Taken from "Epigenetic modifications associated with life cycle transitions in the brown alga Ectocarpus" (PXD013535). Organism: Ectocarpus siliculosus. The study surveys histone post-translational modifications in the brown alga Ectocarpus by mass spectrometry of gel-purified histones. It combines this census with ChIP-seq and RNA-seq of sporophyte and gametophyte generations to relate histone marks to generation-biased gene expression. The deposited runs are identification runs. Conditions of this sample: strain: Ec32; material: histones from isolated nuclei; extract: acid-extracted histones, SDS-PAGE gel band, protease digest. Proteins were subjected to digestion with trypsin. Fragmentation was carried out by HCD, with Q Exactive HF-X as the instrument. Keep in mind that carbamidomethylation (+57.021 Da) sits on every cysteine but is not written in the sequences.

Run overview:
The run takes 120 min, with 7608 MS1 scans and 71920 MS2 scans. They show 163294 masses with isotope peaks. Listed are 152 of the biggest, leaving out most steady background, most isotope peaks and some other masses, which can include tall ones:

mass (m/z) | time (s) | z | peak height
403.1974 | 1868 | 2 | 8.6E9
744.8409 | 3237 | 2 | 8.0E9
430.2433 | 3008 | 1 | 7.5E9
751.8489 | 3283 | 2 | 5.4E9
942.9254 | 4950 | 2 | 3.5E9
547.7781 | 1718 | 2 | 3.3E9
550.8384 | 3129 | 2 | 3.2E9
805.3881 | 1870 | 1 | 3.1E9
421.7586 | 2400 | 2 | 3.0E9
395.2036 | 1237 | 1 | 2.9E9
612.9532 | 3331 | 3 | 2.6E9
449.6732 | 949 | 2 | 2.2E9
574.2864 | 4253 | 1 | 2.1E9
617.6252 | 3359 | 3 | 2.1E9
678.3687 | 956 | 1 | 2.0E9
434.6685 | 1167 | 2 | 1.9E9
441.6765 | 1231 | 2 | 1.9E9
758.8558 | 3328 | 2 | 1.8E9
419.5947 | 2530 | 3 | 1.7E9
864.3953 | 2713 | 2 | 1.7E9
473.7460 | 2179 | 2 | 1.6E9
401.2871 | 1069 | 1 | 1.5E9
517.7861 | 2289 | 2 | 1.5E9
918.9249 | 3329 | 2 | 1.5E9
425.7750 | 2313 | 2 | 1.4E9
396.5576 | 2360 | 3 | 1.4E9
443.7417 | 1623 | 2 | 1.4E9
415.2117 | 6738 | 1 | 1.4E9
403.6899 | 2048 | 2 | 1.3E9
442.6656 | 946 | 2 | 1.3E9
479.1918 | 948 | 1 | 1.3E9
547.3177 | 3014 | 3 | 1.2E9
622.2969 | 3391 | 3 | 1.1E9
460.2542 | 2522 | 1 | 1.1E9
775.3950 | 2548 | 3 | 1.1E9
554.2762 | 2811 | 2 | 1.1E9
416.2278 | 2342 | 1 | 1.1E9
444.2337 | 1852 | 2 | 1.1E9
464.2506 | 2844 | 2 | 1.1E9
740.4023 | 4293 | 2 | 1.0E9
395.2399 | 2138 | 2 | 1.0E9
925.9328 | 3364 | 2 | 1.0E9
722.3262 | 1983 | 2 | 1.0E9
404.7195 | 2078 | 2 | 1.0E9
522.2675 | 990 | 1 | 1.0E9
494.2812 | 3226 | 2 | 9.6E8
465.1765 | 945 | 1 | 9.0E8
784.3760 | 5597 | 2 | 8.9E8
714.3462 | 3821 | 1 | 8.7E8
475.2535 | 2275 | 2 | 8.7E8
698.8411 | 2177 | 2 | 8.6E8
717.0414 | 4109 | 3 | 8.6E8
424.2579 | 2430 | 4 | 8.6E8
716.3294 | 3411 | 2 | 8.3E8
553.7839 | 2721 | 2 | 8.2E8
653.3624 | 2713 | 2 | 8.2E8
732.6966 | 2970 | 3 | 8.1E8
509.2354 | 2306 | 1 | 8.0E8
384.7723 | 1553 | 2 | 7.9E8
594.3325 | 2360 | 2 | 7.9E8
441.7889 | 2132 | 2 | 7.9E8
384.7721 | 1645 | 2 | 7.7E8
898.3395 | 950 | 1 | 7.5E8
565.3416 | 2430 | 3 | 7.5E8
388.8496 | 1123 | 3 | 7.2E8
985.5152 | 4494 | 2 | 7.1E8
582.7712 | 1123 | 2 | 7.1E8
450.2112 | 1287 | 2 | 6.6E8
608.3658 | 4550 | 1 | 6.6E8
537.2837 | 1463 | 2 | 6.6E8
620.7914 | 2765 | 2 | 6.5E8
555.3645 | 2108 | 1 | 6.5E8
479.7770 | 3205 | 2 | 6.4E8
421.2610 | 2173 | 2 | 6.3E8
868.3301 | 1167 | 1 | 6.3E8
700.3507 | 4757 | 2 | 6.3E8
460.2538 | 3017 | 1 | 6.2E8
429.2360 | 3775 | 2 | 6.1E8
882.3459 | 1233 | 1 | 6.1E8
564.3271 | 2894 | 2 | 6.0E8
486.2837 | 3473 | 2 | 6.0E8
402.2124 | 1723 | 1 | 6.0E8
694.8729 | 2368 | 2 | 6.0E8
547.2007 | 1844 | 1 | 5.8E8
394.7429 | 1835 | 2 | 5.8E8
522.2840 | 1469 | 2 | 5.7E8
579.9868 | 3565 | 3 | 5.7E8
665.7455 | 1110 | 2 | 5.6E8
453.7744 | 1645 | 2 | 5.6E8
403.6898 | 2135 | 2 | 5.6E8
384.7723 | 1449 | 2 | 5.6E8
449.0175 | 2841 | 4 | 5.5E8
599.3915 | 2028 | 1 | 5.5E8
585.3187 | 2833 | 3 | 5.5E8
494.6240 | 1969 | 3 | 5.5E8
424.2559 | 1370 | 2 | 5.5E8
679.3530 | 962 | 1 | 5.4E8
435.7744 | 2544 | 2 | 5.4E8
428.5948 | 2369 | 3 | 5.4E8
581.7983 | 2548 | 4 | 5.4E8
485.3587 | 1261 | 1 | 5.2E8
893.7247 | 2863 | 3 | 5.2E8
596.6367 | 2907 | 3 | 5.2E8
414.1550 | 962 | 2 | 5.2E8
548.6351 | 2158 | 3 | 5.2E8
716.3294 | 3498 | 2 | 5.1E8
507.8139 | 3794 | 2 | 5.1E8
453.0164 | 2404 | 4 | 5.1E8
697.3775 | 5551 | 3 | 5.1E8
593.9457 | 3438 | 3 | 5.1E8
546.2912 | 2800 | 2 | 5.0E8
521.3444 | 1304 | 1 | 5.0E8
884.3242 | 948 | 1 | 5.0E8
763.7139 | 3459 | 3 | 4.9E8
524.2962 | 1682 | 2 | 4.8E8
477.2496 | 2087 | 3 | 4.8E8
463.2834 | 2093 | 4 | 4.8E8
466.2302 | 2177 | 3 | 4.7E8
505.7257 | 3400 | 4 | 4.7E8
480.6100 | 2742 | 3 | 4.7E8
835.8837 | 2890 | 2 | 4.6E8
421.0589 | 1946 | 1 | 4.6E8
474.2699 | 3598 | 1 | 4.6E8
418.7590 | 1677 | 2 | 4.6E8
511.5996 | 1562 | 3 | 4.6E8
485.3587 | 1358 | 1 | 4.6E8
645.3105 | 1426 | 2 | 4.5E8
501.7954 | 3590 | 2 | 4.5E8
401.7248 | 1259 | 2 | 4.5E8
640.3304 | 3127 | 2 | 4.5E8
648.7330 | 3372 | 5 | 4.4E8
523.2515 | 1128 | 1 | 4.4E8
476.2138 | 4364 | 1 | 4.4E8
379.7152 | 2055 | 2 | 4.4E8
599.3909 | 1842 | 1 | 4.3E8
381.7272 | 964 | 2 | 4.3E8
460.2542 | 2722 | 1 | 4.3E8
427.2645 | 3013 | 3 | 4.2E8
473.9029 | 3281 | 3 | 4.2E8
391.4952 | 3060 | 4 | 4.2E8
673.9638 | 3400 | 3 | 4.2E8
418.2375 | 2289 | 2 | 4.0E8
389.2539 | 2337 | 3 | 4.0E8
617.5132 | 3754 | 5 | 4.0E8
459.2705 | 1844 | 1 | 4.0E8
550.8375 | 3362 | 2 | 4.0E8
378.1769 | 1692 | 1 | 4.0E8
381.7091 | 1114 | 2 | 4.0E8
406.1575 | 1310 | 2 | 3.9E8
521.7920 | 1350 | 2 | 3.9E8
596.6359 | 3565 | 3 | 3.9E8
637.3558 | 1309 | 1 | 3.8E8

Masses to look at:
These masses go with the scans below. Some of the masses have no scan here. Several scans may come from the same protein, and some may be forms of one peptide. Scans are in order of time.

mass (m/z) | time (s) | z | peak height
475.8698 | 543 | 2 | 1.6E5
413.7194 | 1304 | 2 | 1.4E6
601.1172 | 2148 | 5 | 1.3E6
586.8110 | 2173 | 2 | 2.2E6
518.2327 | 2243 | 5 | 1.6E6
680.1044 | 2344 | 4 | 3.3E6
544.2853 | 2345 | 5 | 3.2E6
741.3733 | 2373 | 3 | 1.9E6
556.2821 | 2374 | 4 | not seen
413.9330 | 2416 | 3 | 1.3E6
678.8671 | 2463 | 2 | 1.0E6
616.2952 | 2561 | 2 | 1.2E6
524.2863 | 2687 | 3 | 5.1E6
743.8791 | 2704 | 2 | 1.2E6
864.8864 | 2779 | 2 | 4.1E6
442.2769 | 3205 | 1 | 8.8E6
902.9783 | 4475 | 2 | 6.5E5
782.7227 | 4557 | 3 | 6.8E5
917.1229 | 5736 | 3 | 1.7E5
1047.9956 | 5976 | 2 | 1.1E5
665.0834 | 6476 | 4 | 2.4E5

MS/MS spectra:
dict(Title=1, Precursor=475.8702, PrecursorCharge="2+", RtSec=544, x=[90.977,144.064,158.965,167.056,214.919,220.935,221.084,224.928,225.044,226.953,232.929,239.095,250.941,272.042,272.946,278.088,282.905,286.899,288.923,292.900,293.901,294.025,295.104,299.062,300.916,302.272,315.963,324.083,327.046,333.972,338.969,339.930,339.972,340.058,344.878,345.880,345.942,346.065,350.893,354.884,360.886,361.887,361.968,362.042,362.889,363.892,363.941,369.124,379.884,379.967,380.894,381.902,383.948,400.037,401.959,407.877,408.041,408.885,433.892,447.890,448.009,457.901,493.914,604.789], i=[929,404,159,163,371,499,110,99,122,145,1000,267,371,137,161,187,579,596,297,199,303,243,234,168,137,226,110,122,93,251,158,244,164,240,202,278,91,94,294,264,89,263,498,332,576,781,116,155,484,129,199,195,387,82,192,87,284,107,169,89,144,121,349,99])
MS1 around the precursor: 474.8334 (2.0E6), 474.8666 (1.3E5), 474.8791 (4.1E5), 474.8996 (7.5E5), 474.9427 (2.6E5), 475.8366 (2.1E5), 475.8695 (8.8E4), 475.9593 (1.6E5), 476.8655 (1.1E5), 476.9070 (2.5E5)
ID: not identified

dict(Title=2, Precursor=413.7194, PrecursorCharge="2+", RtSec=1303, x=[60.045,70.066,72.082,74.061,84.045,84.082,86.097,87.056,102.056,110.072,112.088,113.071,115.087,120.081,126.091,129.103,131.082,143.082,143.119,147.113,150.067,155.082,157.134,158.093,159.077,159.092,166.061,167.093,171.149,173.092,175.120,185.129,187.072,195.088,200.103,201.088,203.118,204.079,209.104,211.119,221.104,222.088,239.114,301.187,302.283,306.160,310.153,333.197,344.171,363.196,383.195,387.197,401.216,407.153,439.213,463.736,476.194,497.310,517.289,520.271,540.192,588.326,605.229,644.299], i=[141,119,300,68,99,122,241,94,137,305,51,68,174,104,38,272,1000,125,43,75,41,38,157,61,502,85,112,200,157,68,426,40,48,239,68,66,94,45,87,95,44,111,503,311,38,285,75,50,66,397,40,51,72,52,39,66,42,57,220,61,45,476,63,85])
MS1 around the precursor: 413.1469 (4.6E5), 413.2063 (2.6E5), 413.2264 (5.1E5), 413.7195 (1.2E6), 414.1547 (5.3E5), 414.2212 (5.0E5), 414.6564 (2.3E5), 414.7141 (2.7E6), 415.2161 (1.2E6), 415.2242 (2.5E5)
ID: THAGVWR 70%
Annotated peaks:
| m/z | ion |
|---|---|
| 175.120 | y1 |
| 517.289 | y4 |
| 588.326 | y5 |
| 363.196 | y6^2 |
| 239.114 | b2 |
| 310.153 | b3 |
| 158.093 | y1-17 |
| 344.171 | y2-17 |
| 221.104 | b2-18 |
| 74.061 | a1 |
| 211.119 | a2 |
| 72.082 | Imm-V |
| 110.072 | Imm-H |
| 112.088 | Imm-R-17 |
| 159.092 | Imm-W |

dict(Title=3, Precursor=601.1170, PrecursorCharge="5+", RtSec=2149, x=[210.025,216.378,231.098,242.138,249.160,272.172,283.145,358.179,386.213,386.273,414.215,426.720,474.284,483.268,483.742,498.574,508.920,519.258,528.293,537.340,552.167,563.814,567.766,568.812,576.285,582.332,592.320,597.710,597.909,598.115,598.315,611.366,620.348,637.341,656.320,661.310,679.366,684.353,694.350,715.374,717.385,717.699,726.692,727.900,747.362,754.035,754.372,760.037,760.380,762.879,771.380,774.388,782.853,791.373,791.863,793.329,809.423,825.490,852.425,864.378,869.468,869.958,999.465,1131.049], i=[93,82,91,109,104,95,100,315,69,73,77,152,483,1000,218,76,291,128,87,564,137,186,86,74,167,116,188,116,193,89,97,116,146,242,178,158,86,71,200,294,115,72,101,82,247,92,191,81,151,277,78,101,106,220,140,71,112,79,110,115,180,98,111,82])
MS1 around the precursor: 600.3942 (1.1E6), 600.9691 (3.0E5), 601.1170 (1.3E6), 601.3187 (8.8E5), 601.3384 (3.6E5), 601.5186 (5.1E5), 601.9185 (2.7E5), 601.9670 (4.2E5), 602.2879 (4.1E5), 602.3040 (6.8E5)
ID: QRLSTEHNANLSDDTRQPLTLKPNPR 99%
Annotated peaks:
| m/z | ion |
|---|---|
| 272.172 | y2 |
| 386.213 | y3 |
| 483.268 | y4 |
| 242.138 | y4^2 |
| 611.366 | y5 |
| 825.490 | y7 |
| 474.284 | y12^3 |
| 869.468 | y15^2 |
| 679.366 | y18^3 |
| 717.385 | y19^3 |
| 715.374 | b6 |
| 852.425 | b7 |
| 426.720 | b7^2 |
| 483.742 | b8^2 |
| 519.258 | b9^2 |
| 576.285 | b10^2 |
| 791.373 | b14^2 |
| 656.320 | b17^3 |
| 760.037 | b20^3 |
| 567.766 | b10-17^2 |
| 782.853 | b14-17^2 |
| 1131.049 | b20-17^2 |
| 597.710 | p-17^5 |
| 231.098 | internal TE |
| 597.909 | p-17^5 iso1 |
| 598.115 | p-17^5 iso2 |
| 598.315 | p-17^5 iso3 |

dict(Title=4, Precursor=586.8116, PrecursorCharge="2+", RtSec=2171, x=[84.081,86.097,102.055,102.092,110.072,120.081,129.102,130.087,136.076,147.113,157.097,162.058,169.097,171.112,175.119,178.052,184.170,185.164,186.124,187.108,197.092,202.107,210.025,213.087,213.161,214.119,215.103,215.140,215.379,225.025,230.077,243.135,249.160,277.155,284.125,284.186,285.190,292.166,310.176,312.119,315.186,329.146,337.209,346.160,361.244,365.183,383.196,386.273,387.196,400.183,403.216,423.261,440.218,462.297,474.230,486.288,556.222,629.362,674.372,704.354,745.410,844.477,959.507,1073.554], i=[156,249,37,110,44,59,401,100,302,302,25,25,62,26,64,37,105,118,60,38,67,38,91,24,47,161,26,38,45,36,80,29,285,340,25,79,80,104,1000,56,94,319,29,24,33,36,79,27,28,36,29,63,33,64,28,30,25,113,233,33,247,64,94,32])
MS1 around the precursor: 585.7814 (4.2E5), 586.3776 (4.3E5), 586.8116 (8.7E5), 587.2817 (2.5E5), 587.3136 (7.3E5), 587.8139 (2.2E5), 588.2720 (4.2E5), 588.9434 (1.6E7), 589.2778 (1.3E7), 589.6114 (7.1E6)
ID: VNDVAPDTTIK 99%
Annotated peaks:
| m/z | ion |
|---|---|
| 147.113 | y1 |
| 361.244 | y3 |
| 462.297 | y4 |
| 674.372 | y6 |
| 745.410 | y7 |
| 844.477 | y8 |
| 959.507 | y9 |
| 1073.554 | y10 |
| 214.119 | b2 |
| 329.146 | b3 |
| 129.102 | y1-18 |
| 130.087 | y1-17 |
| 197.092 | b2-17 |
| 312.119 | b3-17 |
| 186.124 | a2 |
| 284.125 | internal APD |
| 400.183 | internal NDVA |
| 84.081 | Imm-K-17 |
| 86.097 | Imm-L/I |

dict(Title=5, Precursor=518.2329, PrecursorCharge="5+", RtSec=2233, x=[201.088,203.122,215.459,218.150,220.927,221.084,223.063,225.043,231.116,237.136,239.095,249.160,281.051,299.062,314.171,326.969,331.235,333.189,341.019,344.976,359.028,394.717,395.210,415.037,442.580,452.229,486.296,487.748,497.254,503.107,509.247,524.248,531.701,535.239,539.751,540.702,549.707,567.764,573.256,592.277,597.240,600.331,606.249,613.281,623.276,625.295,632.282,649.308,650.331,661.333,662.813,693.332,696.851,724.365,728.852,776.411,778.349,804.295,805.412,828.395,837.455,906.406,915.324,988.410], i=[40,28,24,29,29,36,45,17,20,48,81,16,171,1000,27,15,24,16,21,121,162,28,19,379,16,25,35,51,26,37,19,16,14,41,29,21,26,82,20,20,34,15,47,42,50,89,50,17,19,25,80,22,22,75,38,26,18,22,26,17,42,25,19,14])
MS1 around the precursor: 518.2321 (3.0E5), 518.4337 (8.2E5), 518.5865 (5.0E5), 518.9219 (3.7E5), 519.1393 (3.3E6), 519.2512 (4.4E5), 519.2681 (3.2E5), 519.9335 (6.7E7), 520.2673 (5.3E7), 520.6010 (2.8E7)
ID: ATPEEDGGGGDAVVDAGDAETDGLVGGR 35% / DLVGGYMTYADNGQM[Oxidation]NARAGVFGY via the M+1 peak 5%
The fragments do not clearly separate these candidates.
Annotated peaks (top candidate):
| m/z | ion |
|---|---|
| 452.229 | y9^2 |
| 487.748 | y10^2 |

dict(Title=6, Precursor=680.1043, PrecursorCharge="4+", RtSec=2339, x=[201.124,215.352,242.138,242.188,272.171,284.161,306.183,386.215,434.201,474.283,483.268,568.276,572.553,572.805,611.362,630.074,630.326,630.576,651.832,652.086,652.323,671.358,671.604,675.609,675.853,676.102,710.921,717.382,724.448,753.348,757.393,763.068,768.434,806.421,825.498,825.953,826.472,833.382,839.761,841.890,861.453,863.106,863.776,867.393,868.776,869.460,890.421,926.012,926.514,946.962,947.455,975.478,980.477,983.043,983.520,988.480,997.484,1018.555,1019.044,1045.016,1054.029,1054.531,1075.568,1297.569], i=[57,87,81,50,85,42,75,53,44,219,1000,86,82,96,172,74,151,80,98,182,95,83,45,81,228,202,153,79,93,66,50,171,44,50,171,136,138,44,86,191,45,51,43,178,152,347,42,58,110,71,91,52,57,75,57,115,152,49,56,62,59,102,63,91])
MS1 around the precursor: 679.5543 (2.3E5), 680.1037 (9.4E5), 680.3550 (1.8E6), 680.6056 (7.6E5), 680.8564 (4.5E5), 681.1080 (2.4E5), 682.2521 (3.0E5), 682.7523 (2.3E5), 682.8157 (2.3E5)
Against scan 3, this peptide measures about 284.16 Da lighter. The peaks in common include scan 3's y3, y4, y4^2, y5, y7, y12^3, y15^2 and y19^3. Shifted by that mass, divided by the ion's charge: scan 3's b7 to 568.276 (b5 here), b10^2 to 434.201 (b8^2 here).
ID: LSTEHNANLSDDTRQPLTLKPNPR 99%
Annotated peaks:
| m/z | ion |
|---|---|
| 272.171 | y2 |
| 386.215 | y3 |
| 483.268 | y4 |
| 242.138 | y4^2 |
| 611.362 | y5 |
| 306.183 | y5^2 |
| 724.448 | y6 |
| 825.498 | y7 |
| 710.921 | y12^2 |
| 474.283 | y12^3 |
| 768.434 | y13^2 |
| 825.953 | y14^2 |
| 869.460 | y15^2 |
| 926.012 | y16^2 |
| 983.043 | y17^2 |
| 1018.555 | y18^2 |
| 1075.568 | y19^2 |
| 717.382 | y19^3 |
| 763.068 | y20^3 |
| 839.761 | y22^3 |
| 630.074 | y22^4 |
| 868.776 | y23^3 |
| 651.832 | y23^4 |
| 201.124 | b2 |
| 568.276 | b5 |
| 753.348 | b7 |
| 867.393 | b8 |
| 434.201 | b8^2 |
| 980.477 | b9 |
| 1297.569 | b12 |
| 841.890 | b15^2 |
| 890.421 | b16^2 |
| 946.962 | b17^2 |
| 997.484 | b18^2 |
| 1054.029 | b19^2 |
| 284.161 | b3-18 |
| 833.382 | b15-17^2 |
| 988.480 | b18-18^2 |
| 1045.016 | b19-18^2 |
| 675.609 | p-18^4 |
| 675.853 | p-17^4 |
| 242.188 | internal LK |
| 630.326 | y22^4 iso1 |
| 630.576 | y22^4 iso2 |
| 652.086 | y23^4 iso1 |
| 676.102 | p-17^4 iso1 |
| 926.514 | y16^2 iso1 |
| 947.455 | b17^2 iso1 |
| 1054.531 | b19^2 iso1 |

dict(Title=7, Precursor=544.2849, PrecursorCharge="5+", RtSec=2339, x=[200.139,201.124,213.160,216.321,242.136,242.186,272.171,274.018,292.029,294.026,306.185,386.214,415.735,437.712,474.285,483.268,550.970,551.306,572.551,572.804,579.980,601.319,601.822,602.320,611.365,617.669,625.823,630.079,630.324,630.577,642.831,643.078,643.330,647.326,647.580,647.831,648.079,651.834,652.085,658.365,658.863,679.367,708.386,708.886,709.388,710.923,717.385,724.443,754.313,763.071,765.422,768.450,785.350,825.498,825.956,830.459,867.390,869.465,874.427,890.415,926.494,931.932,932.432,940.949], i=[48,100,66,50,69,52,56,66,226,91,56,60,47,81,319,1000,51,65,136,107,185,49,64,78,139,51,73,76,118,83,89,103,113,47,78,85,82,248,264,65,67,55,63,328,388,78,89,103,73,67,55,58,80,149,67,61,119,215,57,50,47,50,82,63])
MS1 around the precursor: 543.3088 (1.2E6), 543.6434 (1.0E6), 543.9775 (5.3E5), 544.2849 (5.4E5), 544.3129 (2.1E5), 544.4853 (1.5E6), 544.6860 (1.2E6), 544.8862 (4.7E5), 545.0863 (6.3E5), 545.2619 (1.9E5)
The same neutral mass as scan 6, in a different charge state and at about the same time. Shared peaks include that scan's y7, y12^2, y12^3, y13^2, y14^2, y15^2, y19^3 and y20^3.
ID: LSTEHNANLSDDTRQPLTLKPNPR 99%
Annotated peaks:
| m/z | ion |
|---|---|
| 272.171 | y2 |
| 386.214 | y3 |
| 483.268 | y4 |
| 242.136 | y4^2 |
| 611.365 | y5 |
| 306.185 | y5^2 |
| 724.443 | y6 |
| 825.498 | y7 |
| 710.923 | y12^2 |
| 474.285 | y12^3 |
| 768.450 | y13^2 |
| 825.956 | y14^2 |
| 550.970 | y14^3 |
| 869.465 | y15^2 |
| 579.980 | y15^3 |
| 617.669 | y16^3 |
| 679.367 | y18^3 |
| 717.385 | y19^3 |
| 763.071 | y20^3 |
| 201.124 | b2 |
| 867.390 | b8 |
| 890.415 | b16^2 |
| 242.186 | internal LK |
| 551.306 | y14^3 iso1 |

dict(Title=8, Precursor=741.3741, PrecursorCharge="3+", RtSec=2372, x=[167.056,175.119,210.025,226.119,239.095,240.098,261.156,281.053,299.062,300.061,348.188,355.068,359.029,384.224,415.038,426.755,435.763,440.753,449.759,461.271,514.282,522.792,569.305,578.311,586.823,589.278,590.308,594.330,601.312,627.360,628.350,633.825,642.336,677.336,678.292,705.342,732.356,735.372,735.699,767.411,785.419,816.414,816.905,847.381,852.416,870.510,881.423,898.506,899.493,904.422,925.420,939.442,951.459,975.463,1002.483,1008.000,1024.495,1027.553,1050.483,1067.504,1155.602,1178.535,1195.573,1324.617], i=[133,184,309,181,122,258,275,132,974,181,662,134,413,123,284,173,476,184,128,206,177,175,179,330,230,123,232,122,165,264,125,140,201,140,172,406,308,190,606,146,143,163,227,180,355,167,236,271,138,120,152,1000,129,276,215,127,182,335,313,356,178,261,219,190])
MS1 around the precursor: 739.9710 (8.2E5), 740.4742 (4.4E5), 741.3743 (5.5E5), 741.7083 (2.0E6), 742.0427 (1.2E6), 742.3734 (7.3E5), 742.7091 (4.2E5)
ID: RINKDGTIEQQSFDEISNK 99%
Annotated peaks:
| m/z | ion |
|---|---|
| 261.156 | y2 |
| 348.188 | y3 |
| 461.271 | y4 |
| 590.308 | y5 |
| 705.342 | y6 |
| 852.416 | y7 |
| 939.442 | y8 |
| 1067.504 | y9 |
| 1195.573 | y10 |
| 1324.617 | y11 |
| 627.360 | b5 |
| 785.419 | b7 |
| 898.506 | b8 |
| 449.759 | b8^2 |
| 1027.553 | b9 |
| 514.282 | b9^2 |
| 1155.602 | b10 |
| 578.311 | b10^2 |
| 642.336 | b11^2 |
| 816.905 | b14^2 |
| 881.423 | b15^2 |
| 1050.483 | y9-17 |
| 1178.535 | y10-17 |
| 589.278 | y10-18^2 |
| 847.381 | y15-17^2 |
| 1024.495 | y18-18^2 |
| 767.411 | b7-18 |
| 440.753 | b8-18^2 |
| 569.305 | b10-18^2 |
| 633.825 | b11-17^2 |
| 677.336 | b12-17^2 |
| 735.372 | p-18^3 |
| 735.699 | p-17^3 |

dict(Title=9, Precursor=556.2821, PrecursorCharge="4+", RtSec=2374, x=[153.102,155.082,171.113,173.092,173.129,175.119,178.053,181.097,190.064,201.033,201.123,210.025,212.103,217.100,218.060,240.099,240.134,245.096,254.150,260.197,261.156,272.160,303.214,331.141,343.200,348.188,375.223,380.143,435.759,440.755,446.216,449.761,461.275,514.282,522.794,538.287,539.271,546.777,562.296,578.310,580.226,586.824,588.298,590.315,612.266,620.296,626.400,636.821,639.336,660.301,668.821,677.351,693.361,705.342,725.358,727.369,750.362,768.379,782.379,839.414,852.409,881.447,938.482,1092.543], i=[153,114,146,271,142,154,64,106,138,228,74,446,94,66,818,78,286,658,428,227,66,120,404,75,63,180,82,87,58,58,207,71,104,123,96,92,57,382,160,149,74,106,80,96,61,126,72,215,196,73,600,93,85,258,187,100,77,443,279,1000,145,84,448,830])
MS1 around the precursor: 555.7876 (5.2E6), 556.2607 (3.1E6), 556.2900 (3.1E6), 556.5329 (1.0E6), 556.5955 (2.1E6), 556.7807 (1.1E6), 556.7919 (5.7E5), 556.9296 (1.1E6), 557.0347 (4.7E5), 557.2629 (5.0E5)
The same neutral mass as scan 8, at another charge and at about the same time. Recurring here: that scan's b9^2, b10^2, y2, y3, y4, y5, y6 and y7.
ID: RINKDGTIEQQSFDEISNK 90%
Annotated peaks:
| m/z | ion |
|---|---|
| 261.156 | y2 |
| 348.188 | y3 |
| 461.275 | y4 |
| 590.315 | y5 |
| 705.342 | y6 |
| 852.409 | y7 |
| 449.761 | b8^2 |
| 514.282 | b9^2 |
| 578.310 | b10^2 |
| 440.755 | b8-18^2 |
Probably mixed in: GCLPM[Oxidation]PNVGYGSDKR [z=3] - y1 175.119, b2 218.060, y2 303.214, b3 331.141, y5 562.296, y6 725.358, y7 782.379, y8 881.447, y10 1092.543

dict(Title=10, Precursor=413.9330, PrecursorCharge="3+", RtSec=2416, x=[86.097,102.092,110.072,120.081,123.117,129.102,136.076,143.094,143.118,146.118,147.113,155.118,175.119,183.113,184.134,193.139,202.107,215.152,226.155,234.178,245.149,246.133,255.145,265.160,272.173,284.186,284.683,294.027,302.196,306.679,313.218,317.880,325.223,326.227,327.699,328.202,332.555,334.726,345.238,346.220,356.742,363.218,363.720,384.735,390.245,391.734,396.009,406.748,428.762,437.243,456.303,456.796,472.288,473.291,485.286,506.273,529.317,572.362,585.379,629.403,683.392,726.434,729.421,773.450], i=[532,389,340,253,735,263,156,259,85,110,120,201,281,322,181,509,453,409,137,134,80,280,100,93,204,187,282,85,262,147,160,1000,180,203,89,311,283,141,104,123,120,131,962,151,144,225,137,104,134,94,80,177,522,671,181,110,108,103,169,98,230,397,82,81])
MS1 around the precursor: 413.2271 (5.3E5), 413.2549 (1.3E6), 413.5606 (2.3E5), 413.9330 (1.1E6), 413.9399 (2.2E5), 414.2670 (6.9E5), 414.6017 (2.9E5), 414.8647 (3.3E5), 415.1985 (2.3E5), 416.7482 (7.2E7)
ID: no confident match

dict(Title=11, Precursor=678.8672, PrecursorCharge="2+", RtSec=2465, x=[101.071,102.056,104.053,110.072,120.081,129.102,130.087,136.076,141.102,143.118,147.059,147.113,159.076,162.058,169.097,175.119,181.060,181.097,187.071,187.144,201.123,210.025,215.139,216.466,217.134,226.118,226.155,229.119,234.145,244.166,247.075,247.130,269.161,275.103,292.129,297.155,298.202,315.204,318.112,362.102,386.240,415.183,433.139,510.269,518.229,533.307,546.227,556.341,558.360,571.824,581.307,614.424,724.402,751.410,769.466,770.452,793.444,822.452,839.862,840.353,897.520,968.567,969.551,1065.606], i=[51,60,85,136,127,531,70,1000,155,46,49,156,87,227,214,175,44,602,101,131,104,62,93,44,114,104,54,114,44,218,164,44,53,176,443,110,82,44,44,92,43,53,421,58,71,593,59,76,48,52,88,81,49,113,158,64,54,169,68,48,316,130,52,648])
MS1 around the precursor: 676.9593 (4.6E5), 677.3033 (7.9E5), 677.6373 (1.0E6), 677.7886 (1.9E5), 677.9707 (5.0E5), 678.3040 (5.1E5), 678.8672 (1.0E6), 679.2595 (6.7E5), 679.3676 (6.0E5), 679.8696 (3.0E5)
ID: YQPAGAGGVAVAAPK 99%
Annotated peaks:
| m/z | ion |
|---|---|
| 147.113 | y1 |
| 244.166 | y2 |
| 315.204 | y3 |
| 386.240 | y4 |
| 556.341 | y6 |
| 897.520 | y11 |
| 1065.606 | y13 |
| 533.307 | y13^2 |
| 292.129 | b2 |
| 129.102 | y1-18 |
| 130.087 | y1-17 |
| 226.155 | y2-18 |
| 275.103 | b2-17 |
| 141.102 | internal PA-28 |
| 169.097 | internal PA |
| 226.118 | internal QP |
| 297.155 | internal QPA |
| 101.071 | Imm-Q |
| 136.076 | Imm-Y |

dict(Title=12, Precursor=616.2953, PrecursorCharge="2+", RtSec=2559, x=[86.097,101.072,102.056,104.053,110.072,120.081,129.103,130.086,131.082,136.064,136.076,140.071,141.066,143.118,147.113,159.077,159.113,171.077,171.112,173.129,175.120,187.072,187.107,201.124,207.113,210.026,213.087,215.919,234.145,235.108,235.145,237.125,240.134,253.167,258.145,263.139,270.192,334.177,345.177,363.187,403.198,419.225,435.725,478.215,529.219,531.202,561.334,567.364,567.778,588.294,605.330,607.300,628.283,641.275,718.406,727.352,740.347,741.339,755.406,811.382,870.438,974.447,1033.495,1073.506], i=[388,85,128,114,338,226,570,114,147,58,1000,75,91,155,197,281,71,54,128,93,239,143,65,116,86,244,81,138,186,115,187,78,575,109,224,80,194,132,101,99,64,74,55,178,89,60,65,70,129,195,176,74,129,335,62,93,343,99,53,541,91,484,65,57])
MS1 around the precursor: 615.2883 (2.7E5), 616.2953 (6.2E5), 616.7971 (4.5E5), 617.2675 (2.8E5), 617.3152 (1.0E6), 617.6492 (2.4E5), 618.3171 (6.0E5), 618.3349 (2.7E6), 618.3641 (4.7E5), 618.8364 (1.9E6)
ID: ASVYAVYDESK 99%
Annotated peaks:
| m/z | ion |
|---|---|
| 147.113 | y1 |
| 234.145 | y2 |
| 363.187 | y3 |
| 478.215 | y4 |
| 641.275 | y5 |
| 740.347 | y6 |
| 811.382 | y7 |
| 974.447 | y8 |
| 1073.506 | y9 |
| 159.077 | b2 |
| 258.145 | b3 |
| 129.103 | y1-18 |
| 130.086 | y1-17 |
| 345.177 | y3-18 |
| 141.066 | b2-18 |
| 240.134 | b3-18 |
| 403.198 | b4-18 |
| 131.082 | a2 |
| 143.118 | internal AV-28 |
| 159.113 | internal SV-28 |
| 171.112 | internal AV |
| 187.107 | internal SV |
| 207.113 | internal YA-28 |
| 235.108 | internal YA |
| 235.145 | internal VY-28 |
| 263.139 | internal VY |
| 334.177 | internal VYA |
| 102.056 | Imm-E |
| 136.076 | Imm-Y |

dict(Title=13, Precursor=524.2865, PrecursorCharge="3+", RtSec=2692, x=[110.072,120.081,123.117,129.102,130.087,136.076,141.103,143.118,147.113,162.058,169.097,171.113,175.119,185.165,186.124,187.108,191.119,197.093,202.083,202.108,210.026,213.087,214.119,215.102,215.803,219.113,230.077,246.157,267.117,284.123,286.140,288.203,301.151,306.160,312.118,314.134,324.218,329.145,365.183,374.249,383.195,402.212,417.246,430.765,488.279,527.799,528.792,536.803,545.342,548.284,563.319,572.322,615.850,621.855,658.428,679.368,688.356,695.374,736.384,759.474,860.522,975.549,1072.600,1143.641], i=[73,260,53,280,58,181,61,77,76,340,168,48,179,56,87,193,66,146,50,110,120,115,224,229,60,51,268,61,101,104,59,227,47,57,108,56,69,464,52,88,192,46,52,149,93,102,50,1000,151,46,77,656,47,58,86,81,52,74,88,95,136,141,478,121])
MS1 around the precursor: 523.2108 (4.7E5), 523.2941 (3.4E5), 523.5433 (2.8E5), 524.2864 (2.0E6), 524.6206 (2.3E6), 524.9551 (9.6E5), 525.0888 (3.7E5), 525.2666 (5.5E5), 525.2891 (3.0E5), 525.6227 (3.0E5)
Relative to scan 4, this peptide measures about 398.23 Da heavier. Shared peaks include that scan's b2 and b3. Shifted by that mass: scan 4's y1 to 545.342 (y4 here), y3 to 759.474 (y6 here), y4 to 860.522 (y7 here), y6 to 1072.600 (y9 here), y7 to 1143.641 (y10 here).
ID: VNDVAPDTTIKELR 99%
Annotated peaks:
| m/z | ion |
|---|---|
| 175.119 | y1 |
| 288.203 | y2 |
| 417.246 | y3 |
| 545.342 | y4 |
| 658.428 | y5 |
| 759.474 | y6 |
| 860.522 | y7 |
| 430.765 | y7^2 |
| 975.549 | y8 |
| 488.279 | y8^2 |
| 1072.600 | y9 |
| 536.803 | y9^2 |
| 1143.641 | y10 |
| 572.322 | y10^2 |
| 621.855 | y11^2 |
| 679.368 | y12^2 |
| 214.119 | b2 |
| 329.145 | b3 |
| 527.799 | y9-18^2 |
| 563.319 | y10-18^2 |
| 197.093 | b2-17 |
| 312.118 | b3-17 |
| 186.124 | a2 |
| 301.151 | a3 |
| 141.103 | internal AP-28 |
| 143.118 | internal VA-28 |
| 169.097 | internal AP |
| 171.113 | internal VA |
| 187.108 | internal DV-28 |
| 202.083 | internal ND-28 |
| 213.087 | internal PD |
| 215.102 | internal DV |
| 230.077 | internal ND |
| 284.123 | internal APD |
| 286.140 | internal DVA |
| 314.134 | internal PDT |
| 383.195 | internal DVAP |

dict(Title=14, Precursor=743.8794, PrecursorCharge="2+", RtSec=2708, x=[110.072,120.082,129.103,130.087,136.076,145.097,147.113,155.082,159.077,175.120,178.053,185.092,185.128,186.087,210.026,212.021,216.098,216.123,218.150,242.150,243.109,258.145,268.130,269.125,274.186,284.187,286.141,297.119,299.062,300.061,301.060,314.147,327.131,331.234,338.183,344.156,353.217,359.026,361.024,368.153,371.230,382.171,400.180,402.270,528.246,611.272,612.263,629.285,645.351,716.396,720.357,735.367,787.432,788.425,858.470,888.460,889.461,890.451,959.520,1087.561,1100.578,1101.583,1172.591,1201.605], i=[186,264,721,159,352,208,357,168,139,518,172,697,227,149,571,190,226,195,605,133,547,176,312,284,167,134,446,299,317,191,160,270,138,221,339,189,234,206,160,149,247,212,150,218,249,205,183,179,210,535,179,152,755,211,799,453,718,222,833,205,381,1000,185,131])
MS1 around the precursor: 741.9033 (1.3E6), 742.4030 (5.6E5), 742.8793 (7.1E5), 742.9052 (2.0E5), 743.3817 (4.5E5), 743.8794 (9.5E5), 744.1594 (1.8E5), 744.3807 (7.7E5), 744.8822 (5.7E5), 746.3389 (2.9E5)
ID: [Acetyl]-AATNQTAAANEAIAK 99%
Annotated peaks:
| m/z | ion |
|---|---|
| 147.113 | y1 |
| 218.150 | y2 |
| 331.234 | y3 |
| 402.270 | y4 |
| 645.351 | y6 |
| 716.396 | y7 |
| 787.432 | y8 |
| 858.470 | y9 |
| 959.520 | y10 |
| 1087.561 | y11 |
| 1201.605 | y12 |
| 185.092 | b2 |
| 286.141 | b3 |
| 400.180 | b4 |
| 528.246 | b5 |
| 629.285 | b6 |
| 129.103 | y1-18 |
| 130.087 | y1-17 |
| 268.130 | b3-18 |
| 382.171 | b4-18 |
| 611.272 | b6-18 |
| 612.263 | b6-17 |
| 258.145 | a3 |
| 735.367 | p-17^2 |
| 185.128 | internal AI |
| 186.087 | internal AN |
| 216.098 | internal TN |
| 243.109 | internal NQ |
| 344.156 | internal TNQ |

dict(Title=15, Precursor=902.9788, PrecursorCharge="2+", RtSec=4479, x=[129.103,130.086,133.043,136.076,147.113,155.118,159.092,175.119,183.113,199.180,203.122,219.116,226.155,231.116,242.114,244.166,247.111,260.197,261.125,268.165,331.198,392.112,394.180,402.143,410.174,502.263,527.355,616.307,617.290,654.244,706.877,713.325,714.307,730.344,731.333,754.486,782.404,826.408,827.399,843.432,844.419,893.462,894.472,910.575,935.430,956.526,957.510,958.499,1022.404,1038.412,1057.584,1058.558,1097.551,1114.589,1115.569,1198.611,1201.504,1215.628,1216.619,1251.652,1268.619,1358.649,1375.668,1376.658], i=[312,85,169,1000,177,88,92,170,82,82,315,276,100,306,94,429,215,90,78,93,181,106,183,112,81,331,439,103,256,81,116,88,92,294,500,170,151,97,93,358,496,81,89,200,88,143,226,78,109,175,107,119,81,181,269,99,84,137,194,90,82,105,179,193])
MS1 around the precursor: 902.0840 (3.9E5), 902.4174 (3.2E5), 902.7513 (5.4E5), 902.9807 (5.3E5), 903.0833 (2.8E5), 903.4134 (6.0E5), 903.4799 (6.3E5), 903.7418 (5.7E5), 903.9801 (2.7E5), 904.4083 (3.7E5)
ID: YVM[Oxidation]EDLQGVGGIPAVLK 99%
Annotated peaks:
| m/z | ion |
|---|---|
| 147.113 | y1 |
| 260.197 | y2 |
| 527.355 | y5 |
| 754.486 | y8 |
| 910.575 | y10 |
| 410.174 | b3 |
| 654.244 | b5 |
| 1375.668 | b13 |
| 129.103 | y1-18 |
| 130.086 | y1-17 |
| 894.472 | p-17^2 |
| 268.165 | internal GIP |
| 392.112 | internal M[Oxidation]ED |
| 136.076 | Imm-Y |

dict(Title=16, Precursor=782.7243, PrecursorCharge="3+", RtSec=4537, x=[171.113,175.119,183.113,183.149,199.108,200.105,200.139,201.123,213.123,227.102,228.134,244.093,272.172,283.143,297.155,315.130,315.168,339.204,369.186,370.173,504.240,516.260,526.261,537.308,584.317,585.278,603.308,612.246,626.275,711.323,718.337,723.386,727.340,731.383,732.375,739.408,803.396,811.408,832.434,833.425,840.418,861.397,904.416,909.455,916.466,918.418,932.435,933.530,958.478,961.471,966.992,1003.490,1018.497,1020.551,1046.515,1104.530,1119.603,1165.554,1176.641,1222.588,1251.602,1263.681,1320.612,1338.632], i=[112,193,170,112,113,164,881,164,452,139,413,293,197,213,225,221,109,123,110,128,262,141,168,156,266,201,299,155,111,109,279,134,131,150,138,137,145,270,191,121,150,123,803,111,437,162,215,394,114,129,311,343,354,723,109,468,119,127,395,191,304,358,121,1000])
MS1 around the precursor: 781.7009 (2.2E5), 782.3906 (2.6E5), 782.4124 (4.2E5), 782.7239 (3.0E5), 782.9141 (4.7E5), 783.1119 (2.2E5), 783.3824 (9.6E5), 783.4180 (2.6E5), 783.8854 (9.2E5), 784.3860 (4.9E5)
ID: GDAAVTPLADLEFHSFLDKDGK 90%
Annotated peaks:
| m/z | ion |
|---|---|
| 909.455 | y8 |
| 1046.515 | y9 |
| 811.408 | y14^2 |
| 916.466 | y16^2 |
| 966.992 | y17^2 |
| 244.093 | b3 |
| 315.130 | b4 |
| 958.478 | y17-17^2 |
Probably mixed in: NISFTVWDVGGQDK [z=2] - b2 228.134, b3 315.168, y5 504.240, y6 603.308, y7 718.337, y8 904.416, y9 1003.490, y10 1104.530, y11 1251.602, y12 1338.632

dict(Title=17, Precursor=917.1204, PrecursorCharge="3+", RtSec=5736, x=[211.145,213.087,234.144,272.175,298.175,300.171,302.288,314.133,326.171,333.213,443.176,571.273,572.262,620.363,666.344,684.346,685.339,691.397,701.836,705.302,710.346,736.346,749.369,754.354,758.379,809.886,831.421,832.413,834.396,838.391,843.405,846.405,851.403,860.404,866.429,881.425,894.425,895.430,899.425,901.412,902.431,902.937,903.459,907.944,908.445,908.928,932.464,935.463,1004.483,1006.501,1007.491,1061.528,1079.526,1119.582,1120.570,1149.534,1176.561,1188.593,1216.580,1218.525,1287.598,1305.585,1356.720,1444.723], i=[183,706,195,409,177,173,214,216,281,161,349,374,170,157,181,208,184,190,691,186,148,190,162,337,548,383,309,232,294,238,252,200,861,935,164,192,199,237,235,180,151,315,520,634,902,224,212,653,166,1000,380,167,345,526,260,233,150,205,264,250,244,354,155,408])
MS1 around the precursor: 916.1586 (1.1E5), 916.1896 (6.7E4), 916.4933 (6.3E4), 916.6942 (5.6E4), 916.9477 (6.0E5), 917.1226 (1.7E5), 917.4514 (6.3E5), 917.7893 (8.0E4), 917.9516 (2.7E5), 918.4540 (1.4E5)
ID: WLPVSEYETAEPDILADEASSIVSK 90%
Annotated peaks:
| m/z | ion |
|---|---|
| 234.144 | y2 |
| 333.213 | y3 |
| 620.363 | y6 |
| 691.397 | y7 |
| 935.463 | y9 |
| 1006.501 | y10 |
| 1119.582 | y11 |
| 300.171 | b2 |
| 1004.483 | b8 |
| 1176.561 | b10 |
| 1305.585 | b11 |
| 1216.580 | y23-18^2 |
| 1287.598 | b11-18 |
| 272.175 | a2 |
| 326.171 | internal PDI |

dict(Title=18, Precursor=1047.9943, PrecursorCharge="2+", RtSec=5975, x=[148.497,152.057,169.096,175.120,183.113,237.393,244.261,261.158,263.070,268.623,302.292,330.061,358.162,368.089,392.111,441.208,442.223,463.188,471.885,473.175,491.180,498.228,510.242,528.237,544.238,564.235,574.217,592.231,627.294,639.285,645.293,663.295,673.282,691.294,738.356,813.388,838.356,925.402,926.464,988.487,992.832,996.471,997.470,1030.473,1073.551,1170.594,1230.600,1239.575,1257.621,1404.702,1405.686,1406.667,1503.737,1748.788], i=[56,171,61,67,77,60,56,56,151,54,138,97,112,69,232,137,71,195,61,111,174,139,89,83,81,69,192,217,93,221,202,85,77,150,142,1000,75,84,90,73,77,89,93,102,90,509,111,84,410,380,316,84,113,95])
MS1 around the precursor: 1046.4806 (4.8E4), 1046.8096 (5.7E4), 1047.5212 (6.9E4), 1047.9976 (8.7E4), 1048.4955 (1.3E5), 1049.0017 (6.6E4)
ID: no reliable match

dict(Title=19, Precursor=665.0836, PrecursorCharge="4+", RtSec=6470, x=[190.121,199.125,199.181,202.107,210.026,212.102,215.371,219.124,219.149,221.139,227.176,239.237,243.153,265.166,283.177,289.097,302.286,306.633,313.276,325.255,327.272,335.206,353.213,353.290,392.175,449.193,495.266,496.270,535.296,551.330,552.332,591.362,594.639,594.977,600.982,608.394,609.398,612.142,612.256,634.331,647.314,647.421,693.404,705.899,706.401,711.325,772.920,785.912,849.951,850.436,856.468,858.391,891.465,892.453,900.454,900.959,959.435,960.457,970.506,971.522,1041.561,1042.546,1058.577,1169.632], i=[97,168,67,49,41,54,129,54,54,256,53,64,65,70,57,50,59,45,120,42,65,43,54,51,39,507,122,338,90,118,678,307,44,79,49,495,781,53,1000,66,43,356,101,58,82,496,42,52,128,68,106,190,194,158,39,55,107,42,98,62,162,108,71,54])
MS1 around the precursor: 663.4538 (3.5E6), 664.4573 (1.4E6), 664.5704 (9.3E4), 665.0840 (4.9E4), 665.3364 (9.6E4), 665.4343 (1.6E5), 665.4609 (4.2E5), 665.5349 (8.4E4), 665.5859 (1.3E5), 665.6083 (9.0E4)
ID: no peptide assigned

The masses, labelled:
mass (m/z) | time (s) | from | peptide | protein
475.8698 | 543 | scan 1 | unlabelled | -
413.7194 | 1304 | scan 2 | THAGVWR (uncertain) | Nuclear pore localisation protein NPL4 C-terminal domain-containing protein (D8LS99), if the peptide is right
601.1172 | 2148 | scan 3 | QRLSTEHNANLSDDTRQPLTLKPNPR | Nuclear pore localisation protein NPL4 C-terminal domain-containing protein (D8LS99)
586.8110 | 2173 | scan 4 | VNDVAPDTTIK | Nuclear pore localisation protein NPL4 C-terminal domain-containing protein (D8LS99)
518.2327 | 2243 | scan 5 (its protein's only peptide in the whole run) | ATPEEDGGGGDAVVDAGDAETDGLVGGR (only a guess) | RRM domain-containing protein (D7G584), if the peptide is right (rests on one peptide)
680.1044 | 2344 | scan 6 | LSTEHNANLSDDTRQPLTLKPNPR | Nuclear pore localisation protein NPL4 C-terminal domain-containing protein (D8LS99)
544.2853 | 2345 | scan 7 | LSTEHNANLSDDTRQPLTLKPNPR | Nuclear pore localisation protein NPL4 C-terminal domain-containing protein (D8LS99)
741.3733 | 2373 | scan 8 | RINKDGTIEQQSFDEISNK | Nuclear pore localisation protein NPL4 C-terminal domain-containing protein (D8LS99)
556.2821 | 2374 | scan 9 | RINKDGTIEQQSFDEISNK | Nuclear pore localisation protein NPL4 C-terminal domain-containing protein (D8LS99)
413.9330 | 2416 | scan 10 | unlabelled | -
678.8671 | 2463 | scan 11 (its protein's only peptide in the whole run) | YQPAGAGGVAVAAPK | WW domain-containing protein (D8LJ33) (rests on one peptide)
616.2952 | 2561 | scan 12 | ASVYAVYDESK | GIY-YIG domain-containing protein (D7G234)
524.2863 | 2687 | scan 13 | VNDVAPDTTIKELR | Nuclear pore localisation protein NPL4 C-terminal domain-containing protein (D8LS99)
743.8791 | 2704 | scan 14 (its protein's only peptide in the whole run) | [Acetyl]-AATNQTAAANEAIAK | Uncharacterized protein (D8LMY9) (rests on one peptide)
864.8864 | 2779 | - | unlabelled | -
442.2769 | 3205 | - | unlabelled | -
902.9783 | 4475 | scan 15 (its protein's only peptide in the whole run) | YVM[Oxidation]EDLQGVGGIPAVLK | DAD (rests on one peptide)
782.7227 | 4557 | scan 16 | GDAAVTPLADLEFHSFLDKDGK | GIY-YIG domain-containing protein (D7G234)
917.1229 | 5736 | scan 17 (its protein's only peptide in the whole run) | WLPVSEYETAEPDILADEASSIVSK | Pyridoxamine 5'-phosphate oxidase-related (D8LRT6) (rests on one peptide)
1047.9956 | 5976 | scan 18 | unlabelled | -
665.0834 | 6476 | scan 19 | unlabelled | -

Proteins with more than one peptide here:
- Scans 3, 4, 6, 7, 8, 9 and 13: 5 peptides of Nuclear pore localisation protein NPL4 C-terminal domain-containing protein (Esi_0070_0117, D8LS99). These scans cover residues 14-53 and 97-115 of its 441 residues. Scan 2 may belong here too.
- Scans 12 and 16: 2 peptides of GIY-YIG domain-containing protein (Esi_0462_0010, D7G234). These scans cover residues 101-122 and 133-143 of its 292 residues.